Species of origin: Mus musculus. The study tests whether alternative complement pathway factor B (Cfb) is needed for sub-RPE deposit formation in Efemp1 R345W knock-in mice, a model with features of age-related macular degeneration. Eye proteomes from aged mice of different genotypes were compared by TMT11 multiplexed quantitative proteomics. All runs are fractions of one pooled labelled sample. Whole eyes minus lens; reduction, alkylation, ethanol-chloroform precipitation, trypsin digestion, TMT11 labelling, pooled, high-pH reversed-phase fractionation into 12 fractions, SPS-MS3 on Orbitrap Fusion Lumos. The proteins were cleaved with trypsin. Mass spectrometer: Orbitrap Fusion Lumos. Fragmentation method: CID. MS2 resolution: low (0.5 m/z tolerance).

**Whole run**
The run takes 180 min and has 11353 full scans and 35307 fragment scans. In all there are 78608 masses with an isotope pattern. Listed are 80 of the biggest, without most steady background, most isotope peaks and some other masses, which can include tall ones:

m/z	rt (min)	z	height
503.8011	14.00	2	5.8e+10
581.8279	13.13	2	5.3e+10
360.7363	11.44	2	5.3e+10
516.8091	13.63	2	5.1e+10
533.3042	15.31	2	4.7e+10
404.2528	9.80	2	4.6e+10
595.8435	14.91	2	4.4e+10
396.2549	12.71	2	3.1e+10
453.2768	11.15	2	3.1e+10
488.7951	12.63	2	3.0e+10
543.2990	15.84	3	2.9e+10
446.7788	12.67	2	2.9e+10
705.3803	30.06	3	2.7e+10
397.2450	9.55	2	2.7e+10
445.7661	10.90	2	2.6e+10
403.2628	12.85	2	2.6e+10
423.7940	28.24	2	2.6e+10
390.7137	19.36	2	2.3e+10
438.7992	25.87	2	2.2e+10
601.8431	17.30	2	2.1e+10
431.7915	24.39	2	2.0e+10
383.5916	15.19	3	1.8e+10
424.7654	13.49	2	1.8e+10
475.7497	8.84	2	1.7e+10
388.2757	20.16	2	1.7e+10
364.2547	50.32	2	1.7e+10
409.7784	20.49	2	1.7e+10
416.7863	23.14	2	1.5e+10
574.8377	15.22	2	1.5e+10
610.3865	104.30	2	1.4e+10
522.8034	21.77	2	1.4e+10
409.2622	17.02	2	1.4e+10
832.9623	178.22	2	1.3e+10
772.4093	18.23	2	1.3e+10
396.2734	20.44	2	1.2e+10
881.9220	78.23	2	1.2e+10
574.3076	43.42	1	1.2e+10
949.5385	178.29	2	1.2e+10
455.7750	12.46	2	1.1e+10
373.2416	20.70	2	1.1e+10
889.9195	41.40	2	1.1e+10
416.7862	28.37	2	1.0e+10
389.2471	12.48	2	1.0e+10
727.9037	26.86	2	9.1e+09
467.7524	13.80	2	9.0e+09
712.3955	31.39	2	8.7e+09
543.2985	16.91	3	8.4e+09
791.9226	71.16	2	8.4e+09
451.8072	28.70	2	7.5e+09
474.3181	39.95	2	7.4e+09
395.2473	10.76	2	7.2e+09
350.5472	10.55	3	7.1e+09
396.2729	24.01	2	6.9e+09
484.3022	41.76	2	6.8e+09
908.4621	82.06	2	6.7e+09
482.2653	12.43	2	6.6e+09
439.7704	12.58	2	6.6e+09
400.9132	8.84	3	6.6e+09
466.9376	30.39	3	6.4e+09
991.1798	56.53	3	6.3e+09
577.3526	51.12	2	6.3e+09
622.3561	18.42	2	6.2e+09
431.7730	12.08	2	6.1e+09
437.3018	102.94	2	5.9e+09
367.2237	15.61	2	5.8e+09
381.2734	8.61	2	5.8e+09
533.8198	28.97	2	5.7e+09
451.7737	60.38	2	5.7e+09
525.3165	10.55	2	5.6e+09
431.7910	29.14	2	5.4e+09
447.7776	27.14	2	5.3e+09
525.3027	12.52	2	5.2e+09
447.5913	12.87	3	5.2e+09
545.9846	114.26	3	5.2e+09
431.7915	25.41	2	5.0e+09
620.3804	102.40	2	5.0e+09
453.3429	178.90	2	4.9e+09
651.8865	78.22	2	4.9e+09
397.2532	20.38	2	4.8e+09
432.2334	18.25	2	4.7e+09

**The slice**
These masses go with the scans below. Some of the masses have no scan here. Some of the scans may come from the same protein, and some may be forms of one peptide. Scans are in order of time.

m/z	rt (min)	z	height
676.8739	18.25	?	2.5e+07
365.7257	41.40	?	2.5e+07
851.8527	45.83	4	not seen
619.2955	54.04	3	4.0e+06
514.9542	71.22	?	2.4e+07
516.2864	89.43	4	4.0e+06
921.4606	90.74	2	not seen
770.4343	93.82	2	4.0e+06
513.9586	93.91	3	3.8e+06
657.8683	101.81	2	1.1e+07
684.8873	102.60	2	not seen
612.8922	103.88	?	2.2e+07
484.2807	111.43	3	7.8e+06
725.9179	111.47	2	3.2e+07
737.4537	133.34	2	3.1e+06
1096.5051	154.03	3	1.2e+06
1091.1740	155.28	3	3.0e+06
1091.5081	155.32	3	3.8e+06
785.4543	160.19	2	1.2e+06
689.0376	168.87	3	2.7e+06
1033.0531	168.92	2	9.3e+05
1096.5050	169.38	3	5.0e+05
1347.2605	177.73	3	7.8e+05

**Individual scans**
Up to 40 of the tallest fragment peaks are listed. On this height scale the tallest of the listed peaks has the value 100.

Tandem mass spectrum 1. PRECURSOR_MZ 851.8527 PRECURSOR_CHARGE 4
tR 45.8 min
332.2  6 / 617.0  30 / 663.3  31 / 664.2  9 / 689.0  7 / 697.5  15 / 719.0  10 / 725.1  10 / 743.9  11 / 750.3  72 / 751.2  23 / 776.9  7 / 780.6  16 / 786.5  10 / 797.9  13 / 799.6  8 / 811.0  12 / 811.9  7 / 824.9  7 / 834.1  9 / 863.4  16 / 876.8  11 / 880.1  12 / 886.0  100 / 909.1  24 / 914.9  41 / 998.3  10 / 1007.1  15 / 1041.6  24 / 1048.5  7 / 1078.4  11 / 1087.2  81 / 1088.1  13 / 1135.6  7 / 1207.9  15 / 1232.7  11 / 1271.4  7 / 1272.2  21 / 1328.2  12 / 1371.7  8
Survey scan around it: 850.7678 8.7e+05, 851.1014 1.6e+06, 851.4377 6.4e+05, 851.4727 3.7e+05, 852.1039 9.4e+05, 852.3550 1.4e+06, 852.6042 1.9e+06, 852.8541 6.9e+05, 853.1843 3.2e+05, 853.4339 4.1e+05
Fragment assignments:
886.0	b21^3
1087.2	b16^2
750.3	y7
914.9	b22^3
663.3	y6
617.0	y12^2
751.2	y7 isotope
863.4	y8
697.5	b10^2
1207.9	b19^2 or y21^2
1007.1	b15^2
1328.2	b21^2
1078.4	b16-NH3^2 or b16-H2O^2
1232.7	y12
786.5	b5 or b18^3
725.1	b16^3
664.2	y6 isotope
1371.7	b22^2
1271.4	b20^2
1048.5	y10
332.2	y6^2
Rank 1: [TMT6plex]-HSC[Carbamidomethyl]GDGFC[Carbamidomethyl]SRPNM[Oxidation]C[Carbamidomethyl]TC[Carbamidomethyl]PSGQISPSC[Carbamidomethyl]GSR
Certainty: probable, 90%
Lower-ranked matches: -
Source protein: Fibrillin-1 (Fbn1, Q61554)

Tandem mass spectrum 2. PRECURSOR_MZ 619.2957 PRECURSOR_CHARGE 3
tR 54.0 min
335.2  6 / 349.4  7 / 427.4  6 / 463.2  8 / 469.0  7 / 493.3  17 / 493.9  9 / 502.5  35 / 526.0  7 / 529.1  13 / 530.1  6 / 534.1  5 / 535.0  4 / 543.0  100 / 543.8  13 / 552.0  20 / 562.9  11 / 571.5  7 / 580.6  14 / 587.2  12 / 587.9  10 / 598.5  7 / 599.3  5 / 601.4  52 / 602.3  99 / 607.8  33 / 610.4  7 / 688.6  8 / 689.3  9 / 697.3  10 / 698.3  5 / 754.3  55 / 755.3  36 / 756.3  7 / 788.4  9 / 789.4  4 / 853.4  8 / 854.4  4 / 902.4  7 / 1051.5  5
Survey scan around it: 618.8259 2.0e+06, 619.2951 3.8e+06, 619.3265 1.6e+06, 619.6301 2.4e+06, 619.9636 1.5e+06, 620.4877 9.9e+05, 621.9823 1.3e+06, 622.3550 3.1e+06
Fragment assignments:
543.0	b8-H2O^2
754.3	y6
502.5	b7^2
552.0	b8^2
493.3	b7-H2O^2
580.6	b9^2
697.3	y5
788.4	b5
689.3	b4
688.6	b11-H2O^2
853.4	y7
463.2	y3
349.4	y5^2
610.4	y4
902.4	b6
335.2	y2
427.4	y7^2
1051.5	y9-NH3
698.3	y5 isotope
789.4	b5 isotope
854.4	y7 isotope
Rank 1: [TMT6plex]-NGQC[Carbamidomethyl]VNTVGSFQC[Carbamidomethyl]R
Certainty: secure, 99%
Lower-ranked matches: -
Source protein: Fibrillin-1 (Fbn1, Q61554)

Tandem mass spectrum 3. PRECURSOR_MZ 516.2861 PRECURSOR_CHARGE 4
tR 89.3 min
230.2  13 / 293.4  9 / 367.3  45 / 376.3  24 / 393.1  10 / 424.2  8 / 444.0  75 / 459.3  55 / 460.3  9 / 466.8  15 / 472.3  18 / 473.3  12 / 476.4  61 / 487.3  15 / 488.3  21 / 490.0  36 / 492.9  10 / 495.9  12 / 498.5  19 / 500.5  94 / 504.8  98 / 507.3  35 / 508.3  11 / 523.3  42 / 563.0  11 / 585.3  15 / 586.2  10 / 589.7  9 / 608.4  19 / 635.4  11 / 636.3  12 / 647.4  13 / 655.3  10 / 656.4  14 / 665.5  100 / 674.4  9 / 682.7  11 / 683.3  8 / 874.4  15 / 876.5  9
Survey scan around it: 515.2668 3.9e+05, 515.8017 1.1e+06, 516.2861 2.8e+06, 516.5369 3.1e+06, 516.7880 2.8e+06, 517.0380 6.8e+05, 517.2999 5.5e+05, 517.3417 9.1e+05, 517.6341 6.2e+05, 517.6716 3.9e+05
Fragment assignments:
665.5	b10^2
444.0	b10^3
476.4	b11^3
367.3	y4^2
523.3	y2
376.3	y1
608.4	b9^2
472.3	b2
585.3	b3
656.4	b10-H2O^2
647.4	y9^2
636.3	y3
492.9	y6^2
589.7	y8^2
683.3	y10^2
424.2	y5^2
Rank 1: [TMT6plex]-NQLLADHGHNPLM[Oxidation]K[TMT6plex]
Certainty: secure, 99%
Lower-ranked matches: -
Source protein: Dedicator of cytokinesis protein 9 (Dock9, Q8BIK4)

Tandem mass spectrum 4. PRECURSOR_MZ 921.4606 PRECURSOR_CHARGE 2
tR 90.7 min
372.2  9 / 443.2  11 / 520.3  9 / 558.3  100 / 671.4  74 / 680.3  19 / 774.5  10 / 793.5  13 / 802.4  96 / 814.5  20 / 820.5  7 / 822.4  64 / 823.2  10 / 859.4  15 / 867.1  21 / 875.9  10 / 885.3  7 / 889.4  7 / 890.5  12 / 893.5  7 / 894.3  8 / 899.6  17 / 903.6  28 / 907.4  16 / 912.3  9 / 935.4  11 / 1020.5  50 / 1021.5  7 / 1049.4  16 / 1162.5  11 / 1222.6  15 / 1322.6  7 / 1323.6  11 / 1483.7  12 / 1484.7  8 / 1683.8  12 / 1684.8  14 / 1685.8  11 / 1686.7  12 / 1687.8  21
Fragment assignments:
822.4	b5
1020.5	y7
680.3	y4
1049.4	b7
907.4	y6
1222.6	y9
793.5	y5
1483.7	y11
890.5	y6-NH3
1323.6	y10
1162.5	b8
935.4	b6
823.2	b5 isotope
912.3	precursor-H2O^2
520.3	y3
1484.7	y11 isotope
889.4	y6-H2O
1322.6	b9
Rank 1: [TMT6plex]-EC[Carbamidomethyl]TSDINLC[Carbamidomethyl]GSK[TMT6plex]
Certainty: secure, 99%
Lower-ranked matches: -
Source protein: Fibrillin-1 (Fbn1, Q61554)

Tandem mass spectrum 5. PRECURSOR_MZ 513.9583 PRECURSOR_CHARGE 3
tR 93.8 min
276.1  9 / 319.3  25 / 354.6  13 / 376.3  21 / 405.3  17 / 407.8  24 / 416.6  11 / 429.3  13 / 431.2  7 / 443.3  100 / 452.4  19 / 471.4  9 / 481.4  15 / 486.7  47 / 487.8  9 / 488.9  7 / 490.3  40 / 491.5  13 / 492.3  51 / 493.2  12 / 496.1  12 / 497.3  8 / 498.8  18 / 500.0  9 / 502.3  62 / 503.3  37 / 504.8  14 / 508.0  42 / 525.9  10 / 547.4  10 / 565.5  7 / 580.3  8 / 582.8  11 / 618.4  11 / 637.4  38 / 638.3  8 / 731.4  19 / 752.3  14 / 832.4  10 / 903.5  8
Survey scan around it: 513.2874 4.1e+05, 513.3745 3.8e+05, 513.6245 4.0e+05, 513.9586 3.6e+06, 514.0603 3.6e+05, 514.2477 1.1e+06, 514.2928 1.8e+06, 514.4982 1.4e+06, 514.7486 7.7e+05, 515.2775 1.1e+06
Fragment assignments:
443.3	b7-H2O^2
508.0	precursor-H2O^3
490.3	y2
637.4	y3
319.3	y3^2
407.8	b6-H2O^2
376.3	y1
731.4	b5
452.4	b7^2
405.3	y5^2
491.5	y2 isotope
618.4	b4
416.6	b6^2
582.8	b9^2 or y9^2
547.4	b3
525.9	b8^2
832.4	b6
638.3	y3 isotope
903.5	b7
Rank 1: [TMT6plex]-M[Oxidation]GLALTAM[Oxidation]NK[TMT6plex]
Certainty: secure, 99%
Lower-ranked matches: -
Source protein: Small glutamine-rich tetratricopeptide repeat-containing protein beta (Sgtb, Q8VD33)

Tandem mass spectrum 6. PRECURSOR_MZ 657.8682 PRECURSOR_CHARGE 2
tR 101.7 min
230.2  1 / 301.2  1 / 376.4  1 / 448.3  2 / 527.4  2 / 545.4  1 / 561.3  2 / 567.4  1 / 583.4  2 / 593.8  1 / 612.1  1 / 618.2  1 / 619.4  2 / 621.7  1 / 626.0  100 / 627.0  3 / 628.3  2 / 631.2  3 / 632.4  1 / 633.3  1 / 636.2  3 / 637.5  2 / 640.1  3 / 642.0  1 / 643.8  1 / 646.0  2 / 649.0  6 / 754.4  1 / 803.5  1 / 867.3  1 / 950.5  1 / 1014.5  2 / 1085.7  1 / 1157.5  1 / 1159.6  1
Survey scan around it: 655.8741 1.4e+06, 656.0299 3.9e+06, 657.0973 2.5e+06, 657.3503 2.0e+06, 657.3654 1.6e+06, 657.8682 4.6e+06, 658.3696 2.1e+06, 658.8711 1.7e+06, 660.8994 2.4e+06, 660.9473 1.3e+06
Fragment assignments:
649.0	precursor-H2O^2
Rank 1: [TMT6plex]-AFLAC[Carbamidomethyl]M[Oxidation]K[TMT6plex]
Certainty: probable, 90%
Lower-ranked matches: -
Source protein: Constitutive coactivator of PPAR-gamma-like protein 2 (Fam120c, Q8C3F2)

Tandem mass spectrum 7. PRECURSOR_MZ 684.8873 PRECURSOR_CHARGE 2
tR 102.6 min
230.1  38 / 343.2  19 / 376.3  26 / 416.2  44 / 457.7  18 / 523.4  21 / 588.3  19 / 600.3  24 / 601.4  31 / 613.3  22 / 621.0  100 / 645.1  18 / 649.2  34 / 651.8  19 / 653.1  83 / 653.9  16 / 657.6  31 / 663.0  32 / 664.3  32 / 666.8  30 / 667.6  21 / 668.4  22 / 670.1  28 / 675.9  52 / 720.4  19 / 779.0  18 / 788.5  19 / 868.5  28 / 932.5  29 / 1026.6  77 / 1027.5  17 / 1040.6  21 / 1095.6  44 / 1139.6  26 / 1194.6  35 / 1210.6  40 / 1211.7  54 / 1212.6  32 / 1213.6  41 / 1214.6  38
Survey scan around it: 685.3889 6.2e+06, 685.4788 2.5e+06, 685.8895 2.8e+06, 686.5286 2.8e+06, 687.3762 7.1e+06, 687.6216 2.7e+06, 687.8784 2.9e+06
Fragment assignments:
1026.6	y10
675.9	precursor-H2O^2
1095.6	b9
1194.6	b10
932.5	b8
868.5	y8
668.4	y6
588.3	b4
343.2	b1
788.5	b6
1027.5	y10 isotope
Rank 1: [TMT6plex]-LGTSLSSGYVR
Certainty: secure, 99%
Lower-ranked matches: -
Source protein: Phosphatidylinositol-glycan-specific phospholipase D (Gpld1, O70362)

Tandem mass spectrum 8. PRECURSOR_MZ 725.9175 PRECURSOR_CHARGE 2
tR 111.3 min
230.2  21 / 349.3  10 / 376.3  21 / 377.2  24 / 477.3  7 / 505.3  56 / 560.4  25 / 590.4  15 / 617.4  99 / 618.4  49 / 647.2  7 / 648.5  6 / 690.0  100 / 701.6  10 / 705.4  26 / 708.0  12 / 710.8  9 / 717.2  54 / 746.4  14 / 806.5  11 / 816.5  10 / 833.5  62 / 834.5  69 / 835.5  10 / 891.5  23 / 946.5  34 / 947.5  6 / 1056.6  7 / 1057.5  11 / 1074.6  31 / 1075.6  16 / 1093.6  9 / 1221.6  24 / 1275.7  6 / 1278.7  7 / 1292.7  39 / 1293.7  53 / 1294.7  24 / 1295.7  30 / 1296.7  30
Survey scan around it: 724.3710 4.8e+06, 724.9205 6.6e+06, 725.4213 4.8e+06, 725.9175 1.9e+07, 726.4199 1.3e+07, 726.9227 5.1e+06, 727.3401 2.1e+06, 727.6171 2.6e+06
Fragment assignments:
617.4	y4
834.5	b5
833.5	y6
505.3	b2
717.2	precursor-H2O^2
946.5	y7
1074.6	y8
705.4	b4
560.4	y3
377.2	b1
891.5	b6
376.3	y1
1075.6	b8
590.4	a3
746.4	y5
806.5	a5
1057.5	b8-H2O
835.5	b5 isotope
816.5	b5-H2O or y6-NH3
349.3	a1
1056.6	y8-H2O
477.3	a2
947.5	y7 isotope
Rank 1: [TMT6plex]-FQLSEGPSK[TMT6plex]
Certainty: probable, 90%
Lower-ranked matches: -

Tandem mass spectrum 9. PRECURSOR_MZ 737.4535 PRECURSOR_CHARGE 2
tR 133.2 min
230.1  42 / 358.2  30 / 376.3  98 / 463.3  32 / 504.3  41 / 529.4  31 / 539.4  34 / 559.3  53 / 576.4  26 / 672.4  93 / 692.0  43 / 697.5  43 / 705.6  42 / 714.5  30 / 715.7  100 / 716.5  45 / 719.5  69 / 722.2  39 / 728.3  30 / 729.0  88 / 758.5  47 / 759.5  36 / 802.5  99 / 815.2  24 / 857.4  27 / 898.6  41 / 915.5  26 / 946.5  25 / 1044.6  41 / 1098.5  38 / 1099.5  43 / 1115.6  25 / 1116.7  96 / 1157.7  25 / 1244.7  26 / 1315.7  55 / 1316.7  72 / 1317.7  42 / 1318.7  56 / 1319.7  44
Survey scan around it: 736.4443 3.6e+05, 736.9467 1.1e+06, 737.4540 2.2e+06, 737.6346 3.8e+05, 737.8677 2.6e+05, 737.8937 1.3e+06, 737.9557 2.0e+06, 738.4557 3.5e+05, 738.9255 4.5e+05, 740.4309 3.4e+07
Fragment assignments:
802.5	y5
376.3	y1
672.4	b4
898.6	b6
1098.5	b8
539.4	b3-H2O
463.3	y2
529.4	a3
728.3	precursor-H2O^2
358.2	y1-H2O
576.4	y3
Rank 1: [TMT6plex]-VNNDLLISK[TMT6plex]
Certainty: probable, 90%
Lower-ranked matches: -
Source protein: Major facilitator superfamily domain-containing protein 6 (Mfsd6, Q8CBH5)

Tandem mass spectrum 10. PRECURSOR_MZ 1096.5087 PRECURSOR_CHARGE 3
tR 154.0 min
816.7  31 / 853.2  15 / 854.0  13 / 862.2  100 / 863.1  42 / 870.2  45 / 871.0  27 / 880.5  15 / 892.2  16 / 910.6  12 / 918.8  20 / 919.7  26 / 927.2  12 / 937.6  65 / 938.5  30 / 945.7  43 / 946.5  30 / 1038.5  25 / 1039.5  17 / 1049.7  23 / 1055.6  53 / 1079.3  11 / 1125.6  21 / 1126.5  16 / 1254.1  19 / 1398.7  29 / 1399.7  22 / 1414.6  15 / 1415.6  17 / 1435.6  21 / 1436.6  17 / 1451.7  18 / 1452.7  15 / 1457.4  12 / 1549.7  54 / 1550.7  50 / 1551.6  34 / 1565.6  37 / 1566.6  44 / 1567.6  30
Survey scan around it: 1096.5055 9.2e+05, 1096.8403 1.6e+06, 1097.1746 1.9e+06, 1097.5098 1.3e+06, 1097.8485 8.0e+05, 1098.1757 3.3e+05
Fragment assignments:
1549.7	b11
1550.7	b11 isotope
870.2	y13^2
945.7	b14^2
1398.7	y10
1038.5	y7
1399.7	y10 isotope
1435.6	b10
1125.6	y8
1039.5	y7 isotope
1436.6	b10 isotope
1126.5	y8 isotope
880.5	y5
927.2	y14^2
Rank 1: [TMT6plex]-TC[Carbamidomethyl]VDVNEC[Carbamidomethyl]DLNP[Oxidation]NIC[Carbamidomethyl]LSGTC[Carbamidomethyl]ENTK[TMT6plex]
Certainty: outside chance, 30%
Lower-ranked matches: -
Source protein: Fibrillin-1 (Fbn1, Q61554), if the peptide is right

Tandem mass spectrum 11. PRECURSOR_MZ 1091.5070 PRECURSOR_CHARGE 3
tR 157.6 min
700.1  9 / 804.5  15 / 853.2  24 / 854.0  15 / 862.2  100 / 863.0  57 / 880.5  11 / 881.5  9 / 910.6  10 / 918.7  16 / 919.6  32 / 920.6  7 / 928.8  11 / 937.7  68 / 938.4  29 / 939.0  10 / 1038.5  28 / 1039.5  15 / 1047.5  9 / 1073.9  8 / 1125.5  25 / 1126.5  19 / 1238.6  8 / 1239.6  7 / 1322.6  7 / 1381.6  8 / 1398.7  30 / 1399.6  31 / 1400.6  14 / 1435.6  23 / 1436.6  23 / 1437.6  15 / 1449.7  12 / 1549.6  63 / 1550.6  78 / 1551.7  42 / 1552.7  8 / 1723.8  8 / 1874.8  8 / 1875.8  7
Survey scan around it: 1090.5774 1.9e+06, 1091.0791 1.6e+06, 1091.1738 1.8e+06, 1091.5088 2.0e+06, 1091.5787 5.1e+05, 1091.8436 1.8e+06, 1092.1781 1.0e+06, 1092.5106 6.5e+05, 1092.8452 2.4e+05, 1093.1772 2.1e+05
Fragment assignments:
862.2	y13^2
937.7	b14^2
1549.6	b11
1399.6	y10 isotope
1398.7	y10
1038.5	y7
1125.5	y8
1435.6	b10
1436.6	b10 isotope
1126.5	y8 isotope
918.7	y14^2
1039.5	y7 isotope
804.5	b5
880.5	y5
1047.5	b7
700.1	y10^2
1238.6	y9
1381.6	y10-NH3
1073.9	b16^2
1239.6	y9 isotope
1322.6	b9
Rank 1: [TMT6plex]-TC[Carbamidomethyl]VDVNEC[Carbamidomethyl]DLNPNIC[Carbamidomethyl]LSGTC[Carbamidomethyl]ENTK[TMT6plex] picked at isotope +1
Certainty: uncertain, 40%
Lower-ranked matches: [TMT6plex]-TC[Carbamidomethyl]VDVNEC[Carbamidomethyl]DLNPNIC[Carbamidomethyl]LSGTC[Carbamidomethyl]EN[Deamidated]TK[TMT6plex] (outside chance, 30%); [TMT6plex]-TC[Carbamidomethyl]VDVNEC[Carbamidomethyl]DLNPN[Deamidated]IC[Carbamidomethyl]LSGTC[Carbamidomethyl]ENTK[TMT6plex] (outside chance, 10%); [TMT6plex]-TC[Carbamidomethyl]VDVNEC[Carbamidomethyl]DLN[Deamidated]PNIC[Carbamidomethyl]LSGTC[Carbamidomethyl]ENTK[TMT6plex] (outside chance, 5%)
Source protein: Fibrillin-1 (Fbn1, Q61554)

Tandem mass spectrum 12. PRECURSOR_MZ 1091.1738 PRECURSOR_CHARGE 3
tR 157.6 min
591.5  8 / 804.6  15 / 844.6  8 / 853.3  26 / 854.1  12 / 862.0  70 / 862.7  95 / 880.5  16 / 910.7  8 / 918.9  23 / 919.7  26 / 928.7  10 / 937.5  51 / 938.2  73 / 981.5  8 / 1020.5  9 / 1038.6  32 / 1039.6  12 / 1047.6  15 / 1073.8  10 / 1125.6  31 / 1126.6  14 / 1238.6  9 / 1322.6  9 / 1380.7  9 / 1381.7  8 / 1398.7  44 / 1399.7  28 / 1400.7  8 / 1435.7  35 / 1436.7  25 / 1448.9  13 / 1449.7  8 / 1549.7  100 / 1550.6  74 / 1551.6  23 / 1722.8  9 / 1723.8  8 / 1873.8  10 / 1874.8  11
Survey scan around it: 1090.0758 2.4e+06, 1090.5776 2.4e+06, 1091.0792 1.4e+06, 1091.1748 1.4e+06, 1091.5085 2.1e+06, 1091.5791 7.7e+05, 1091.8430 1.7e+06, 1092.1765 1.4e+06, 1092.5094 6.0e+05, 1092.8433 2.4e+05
Fragment assignments:
1549.7	b11
1550.6	b11 isotope
862.0	y13^2
937.5	b14^2
1398.7	y10
1435.7	b10
1038.6	y7
1125.6	y8
1399.7	y10 isotope
1436.7	b10 isotope
918.9	y14^2
880.5	y5
804.6	b5 or y12-H2O^2
1047.6	b7
1126.6	y8 isotope
1448.9	b23^2
1039.6	y7 isotope
1874.8	b14 isotope
1873.8	b14
1073.8	b16^2
928.7	b14-H2O^2
1238.6	y9
1722.8	y13
1380.7	y10-H2O
1322.6	b9
1020.5	y7-H2O
1723.8	y13 isotope
591.5	y3
981.5	y6
Rank 1: [TMT6plex]-TC[Carbamidomethyl]VDVNEC[Carbamidomethyl]DLNPNIC[Carbamidomethyl]LSGTC[Carbamidomethyl]ENTK[TMT6plex]
Certainty: secure, 99%
Lower-ranked matches: -
Source protein: Fibrillin-1 (Fbn1, Q61554)

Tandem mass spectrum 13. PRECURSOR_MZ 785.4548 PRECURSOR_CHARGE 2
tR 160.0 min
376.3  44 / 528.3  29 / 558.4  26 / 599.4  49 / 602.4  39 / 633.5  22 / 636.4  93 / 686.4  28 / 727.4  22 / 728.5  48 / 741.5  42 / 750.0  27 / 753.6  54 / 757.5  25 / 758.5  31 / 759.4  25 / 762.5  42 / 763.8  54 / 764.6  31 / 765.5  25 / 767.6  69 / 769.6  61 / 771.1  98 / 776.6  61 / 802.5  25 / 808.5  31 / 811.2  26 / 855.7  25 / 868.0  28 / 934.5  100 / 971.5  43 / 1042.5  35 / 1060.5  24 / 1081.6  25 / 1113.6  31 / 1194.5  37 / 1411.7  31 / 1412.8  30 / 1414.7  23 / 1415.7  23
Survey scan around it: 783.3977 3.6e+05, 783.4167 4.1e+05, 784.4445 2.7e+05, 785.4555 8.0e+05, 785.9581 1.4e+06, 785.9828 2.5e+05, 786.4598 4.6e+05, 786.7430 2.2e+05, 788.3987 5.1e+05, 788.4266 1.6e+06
Fragment assignments:
934.5	b7
636.4	y3
776.6	precursor-H2O^2
599.4	b4
376.3	y1
971.5	y6
762.5	b5
1194.5	b9
1042.5	y7
808.5	y5
528.3	b3
802.5	b6-NH3
1081.6	b8
Rank 1: [TMT6plex]-ANLAYGDFIK[TMT6plex]
Certainty: secure, 99%
Lower-ranked matches: -
Source protein: Membrane-associated phosphatidylinositol transfer protein 2 (Pitpnm2, Q6ZPQ6)

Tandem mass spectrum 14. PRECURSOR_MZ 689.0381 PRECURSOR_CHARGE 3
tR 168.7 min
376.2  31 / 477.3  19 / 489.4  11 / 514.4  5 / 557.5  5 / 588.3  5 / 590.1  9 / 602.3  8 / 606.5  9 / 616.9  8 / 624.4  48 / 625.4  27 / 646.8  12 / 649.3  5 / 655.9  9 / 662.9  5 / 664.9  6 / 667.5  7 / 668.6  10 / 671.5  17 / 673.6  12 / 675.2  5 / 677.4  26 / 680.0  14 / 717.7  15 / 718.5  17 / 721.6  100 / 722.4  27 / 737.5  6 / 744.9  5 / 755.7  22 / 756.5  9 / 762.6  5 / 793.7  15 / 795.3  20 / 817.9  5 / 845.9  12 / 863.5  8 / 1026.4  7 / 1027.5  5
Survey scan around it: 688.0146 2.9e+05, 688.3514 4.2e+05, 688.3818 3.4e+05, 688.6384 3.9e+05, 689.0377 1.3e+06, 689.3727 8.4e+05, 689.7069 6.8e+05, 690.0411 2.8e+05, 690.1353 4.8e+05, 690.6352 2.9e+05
Fragment assignments:
721.6	b10^2
624.4	y3
376.2	y1
795.3	b11^2
477.3	y2
655.9	b9-H2O^2
602.3	y8^2
863.5	b5
1026.4	b6
737.5	y4
664.9	b9^2
557.5	b7^2
649.3	y9-H2O^2
1027.5	b6 isotope
Rank 1: [TMT6plex]-EYNNIYSTNIFTK[TMT6plex]
Certainty: secure, 99%
Lower-ranked matches: -
Source protein: Arylsulfatase B (Arsb, P50429)

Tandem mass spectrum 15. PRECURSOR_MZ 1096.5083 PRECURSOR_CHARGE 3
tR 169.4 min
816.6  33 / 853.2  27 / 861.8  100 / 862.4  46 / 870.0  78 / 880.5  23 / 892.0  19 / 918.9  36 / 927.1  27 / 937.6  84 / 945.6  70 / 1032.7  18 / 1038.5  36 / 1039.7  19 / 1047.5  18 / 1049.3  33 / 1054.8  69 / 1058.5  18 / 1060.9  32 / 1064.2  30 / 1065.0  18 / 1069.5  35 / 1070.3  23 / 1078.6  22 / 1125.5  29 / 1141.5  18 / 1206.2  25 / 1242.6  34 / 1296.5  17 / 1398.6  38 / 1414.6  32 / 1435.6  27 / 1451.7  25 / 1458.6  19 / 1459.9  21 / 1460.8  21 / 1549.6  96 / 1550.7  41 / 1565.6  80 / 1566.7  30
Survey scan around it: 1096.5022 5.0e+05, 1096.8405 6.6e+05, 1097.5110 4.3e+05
Fragment assignments:
1549.6	b11
870.0	y13^2
945.6	b14^2
1550.7	b11 isotope
1398.6	y10
1038.5	y7
1242.6	y19^2
1125.5	y8
1435.6	b10
927.1	y14^2
880.5	y5
1039.7	y7 isotope
1047.5	b7
Rank 1: [TMT6plex]-TC[Carbamidomethyl]VDVNEC[Carbamidomethyl]DLNP[Oxidation]NIC[Carbamidomethyl]LSGTC[Carbamidomethyl]ENTK[TMT6plex]
Certainty: outside chance, 30%
Lower-ranked matches: -
Source protein: Fibrillin-1 (Fbn1, Q61554), if the peptide is right

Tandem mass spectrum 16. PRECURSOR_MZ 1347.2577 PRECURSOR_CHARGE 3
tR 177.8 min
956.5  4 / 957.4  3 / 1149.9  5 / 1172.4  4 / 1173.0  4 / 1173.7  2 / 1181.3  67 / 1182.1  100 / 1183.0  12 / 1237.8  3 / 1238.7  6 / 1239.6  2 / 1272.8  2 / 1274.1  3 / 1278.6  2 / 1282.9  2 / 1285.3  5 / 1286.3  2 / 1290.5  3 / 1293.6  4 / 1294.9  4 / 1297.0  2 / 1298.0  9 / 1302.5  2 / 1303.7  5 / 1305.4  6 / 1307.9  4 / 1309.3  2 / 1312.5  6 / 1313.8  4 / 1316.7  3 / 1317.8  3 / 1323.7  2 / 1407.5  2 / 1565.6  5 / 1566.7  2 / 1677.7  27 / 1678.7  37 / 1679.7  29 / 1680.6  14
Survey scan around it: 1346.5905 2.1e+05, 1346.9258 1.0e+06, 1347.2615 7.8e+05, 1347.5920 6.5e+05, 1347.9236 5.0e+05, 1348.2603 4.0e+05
Fragment assignments:
1182.1	b20-H2O^2
1181.3	y19^2
1677.7	b13
956.5	y6
1237.8	y20^2
957.4	y6 isotope
Rank 1: [TMT6plex]-TGAC[Carbamidomethyl]QDVDEC[Carbamidomethyl]QAIP[Oxidation]GMC[Carbamidomethyl]QGGNC[Carbamidomethyl]INTVGSFEC[Carbamidomethyl]K[TMT6plex] picked at isotope +2
Certainty: uncertain, 50%
Lower-ranked matches: [TMT6plex]-TGAC[Carbamidomethyl]QDVDEC[Carbamidomethyl]QAIPGM[Oxidation]C[Carbamidomethyl]QGGNC[Carbamidomethyl]INTVGSFEC[Carbamidomethyl]K[TMT6plex] picked at isotope +2 (outside chance, 5%)
Localization is not certain.
Source protein: Fibrillin-1 (Fbn1, Q61554), if the peptide is right

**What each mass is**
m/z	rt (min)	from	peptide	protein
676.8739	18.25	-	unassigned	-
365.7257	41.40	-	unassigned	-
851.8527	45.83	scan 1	[TMT6plex]-HSC[Carbamidomethyl]GDGFC[Carbamidomethyl]SRPNM[Oxidation]C[Carbamidomethyl]TC[Carbamidomethyl]PSGQISPSC[Carbamidomethyl]GSR	Fbn1
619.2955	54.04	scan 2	[TMT6plex]-NGQC[Carbamidomethyl]VNTVGSFQC[Carbamidomethyl]R	Fbn1
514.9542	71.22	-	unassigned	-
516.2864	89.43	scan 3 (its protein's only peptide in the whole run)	[TMT6plex]-NQLLADHGHNPLM[Oxidation]K[TMT6plex]	Dock9 (rests on one peptide)
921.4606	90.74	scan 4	[TMT6plex]-EC[Carbamidomethyl]TSDINLC[Carbamidomethyl]GSK[TMT6plex]	Fbn1
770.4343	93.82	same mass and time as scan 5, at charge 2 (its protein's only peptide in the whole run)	[TMT6plex]-M[Oxidation]GLALTAM[Oxidation]NK[TMT6plex]	Sgtb (rests on one peptide)
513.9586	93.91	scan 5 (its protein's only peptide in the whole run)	[TMT6plex]-M[Oxidation]GLALTAM[Oxidation]NK[TMT6plex]	Sgtb (rests on one peptide)
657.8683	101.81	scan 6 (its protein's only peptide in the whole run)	[TMT6plex]-AFLAC[Carbamidomethyl]M[Oxidation]K[TMT6plex]	Fam120c (rests on one peptide)
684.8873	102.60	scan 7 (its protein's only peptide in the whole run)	[TMT6plex]-LGTSLSSGYVR	Gpld1 (rests on one peptide)
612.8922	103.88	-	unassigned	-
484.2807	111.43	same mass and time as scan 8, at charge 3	[TMT6plex]-FQLSEGPSK[TMT6plex]	-
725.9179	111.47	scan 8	[TMT6plex]-FQLSEGPSK[TMT6plex]	-
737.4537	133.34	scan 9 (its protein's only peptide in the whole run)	[TMT6plex]-VNNDLLISK[TMT6plex]	Mfsd6 (rests on one peptide)
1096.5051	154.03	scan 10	[TMT6plex]-TC[Carbamidomethyl]VDVNEC[Carbamidomethyl]DLNP[Oxidation]NIC[Carbamidomethyl]LSGTC[Carbamidomethyl]ENTK[TMT6plex] (only a guess)	Fbn1, if the peptide is right
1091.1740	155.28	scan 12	[TMT6plex]-TC[Carbamidomethyl]VDVNEC[Carbamidomethyl]DLNPNIC[Carbamidomethyl]LSGTC[Carbamidomethyl]ENTK[TMT6plex]	Fbn1
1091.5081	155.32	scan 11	[TMT6plex]-TC[Carbamidomethyl]VDVNEC[Carbamidomethyl]DLNPNIC[Carbamidomethyl]LSGTC[Carbamidomethyl]ENTK[TMT6plex] picked at isotope +1 (modification uncertain)	Fbn1
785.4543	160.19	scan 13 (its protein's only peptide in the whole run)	[TMT6plex]-ANLAYGDFIK[TMT6plex]	Pitpnm2 (rests on one peptide)
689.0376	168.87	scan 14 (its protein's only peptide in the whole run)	[TMT6plex]-EYNNIYSTNIFTK[TMT6plex]	Arsb (rests on one peptide)
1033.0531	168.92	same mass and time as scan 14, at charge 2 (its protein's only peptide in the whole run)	[TMT6plex]-EYNNIYSTNIFTK[TMT6plex]	Arsb (rests on one peptide)
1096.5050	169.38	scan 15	[TMT6plex]-TC[Carbamidomethyl]VDVNEC[Carbamidomethyl]DLNP[Oxidation]NIC[Carbamidomethyl]LSGTC[Carbamidomethyl]ENTK[TMT6plex] (only a guess)	Fbn1, if the peptide is right
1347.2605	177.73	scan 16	[TMT6plex]-TGAC[Carbamidomethyl]QDVDEC[Carbamidomethyl]QAIP[Oxidation]GMC[Carbamidomethyl]QGGNC[Carbamidomethyl]INTVGSFEC[Carbamidomethyl]K[TMT6plex] picked at isotope +2 (only a guess)	Fbn1, if the peptide is right

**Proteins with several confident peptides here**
- Scans 1, 2, 4, 11 and 12: 4 peptides of Fibrillin-1 (Fbn1, Q61554). These scans cover residues 87-114, 1279-1302, 1946-1959 and 2529-2540 of its 2873 residues. Scans 10, 15 and 16 may belong here too.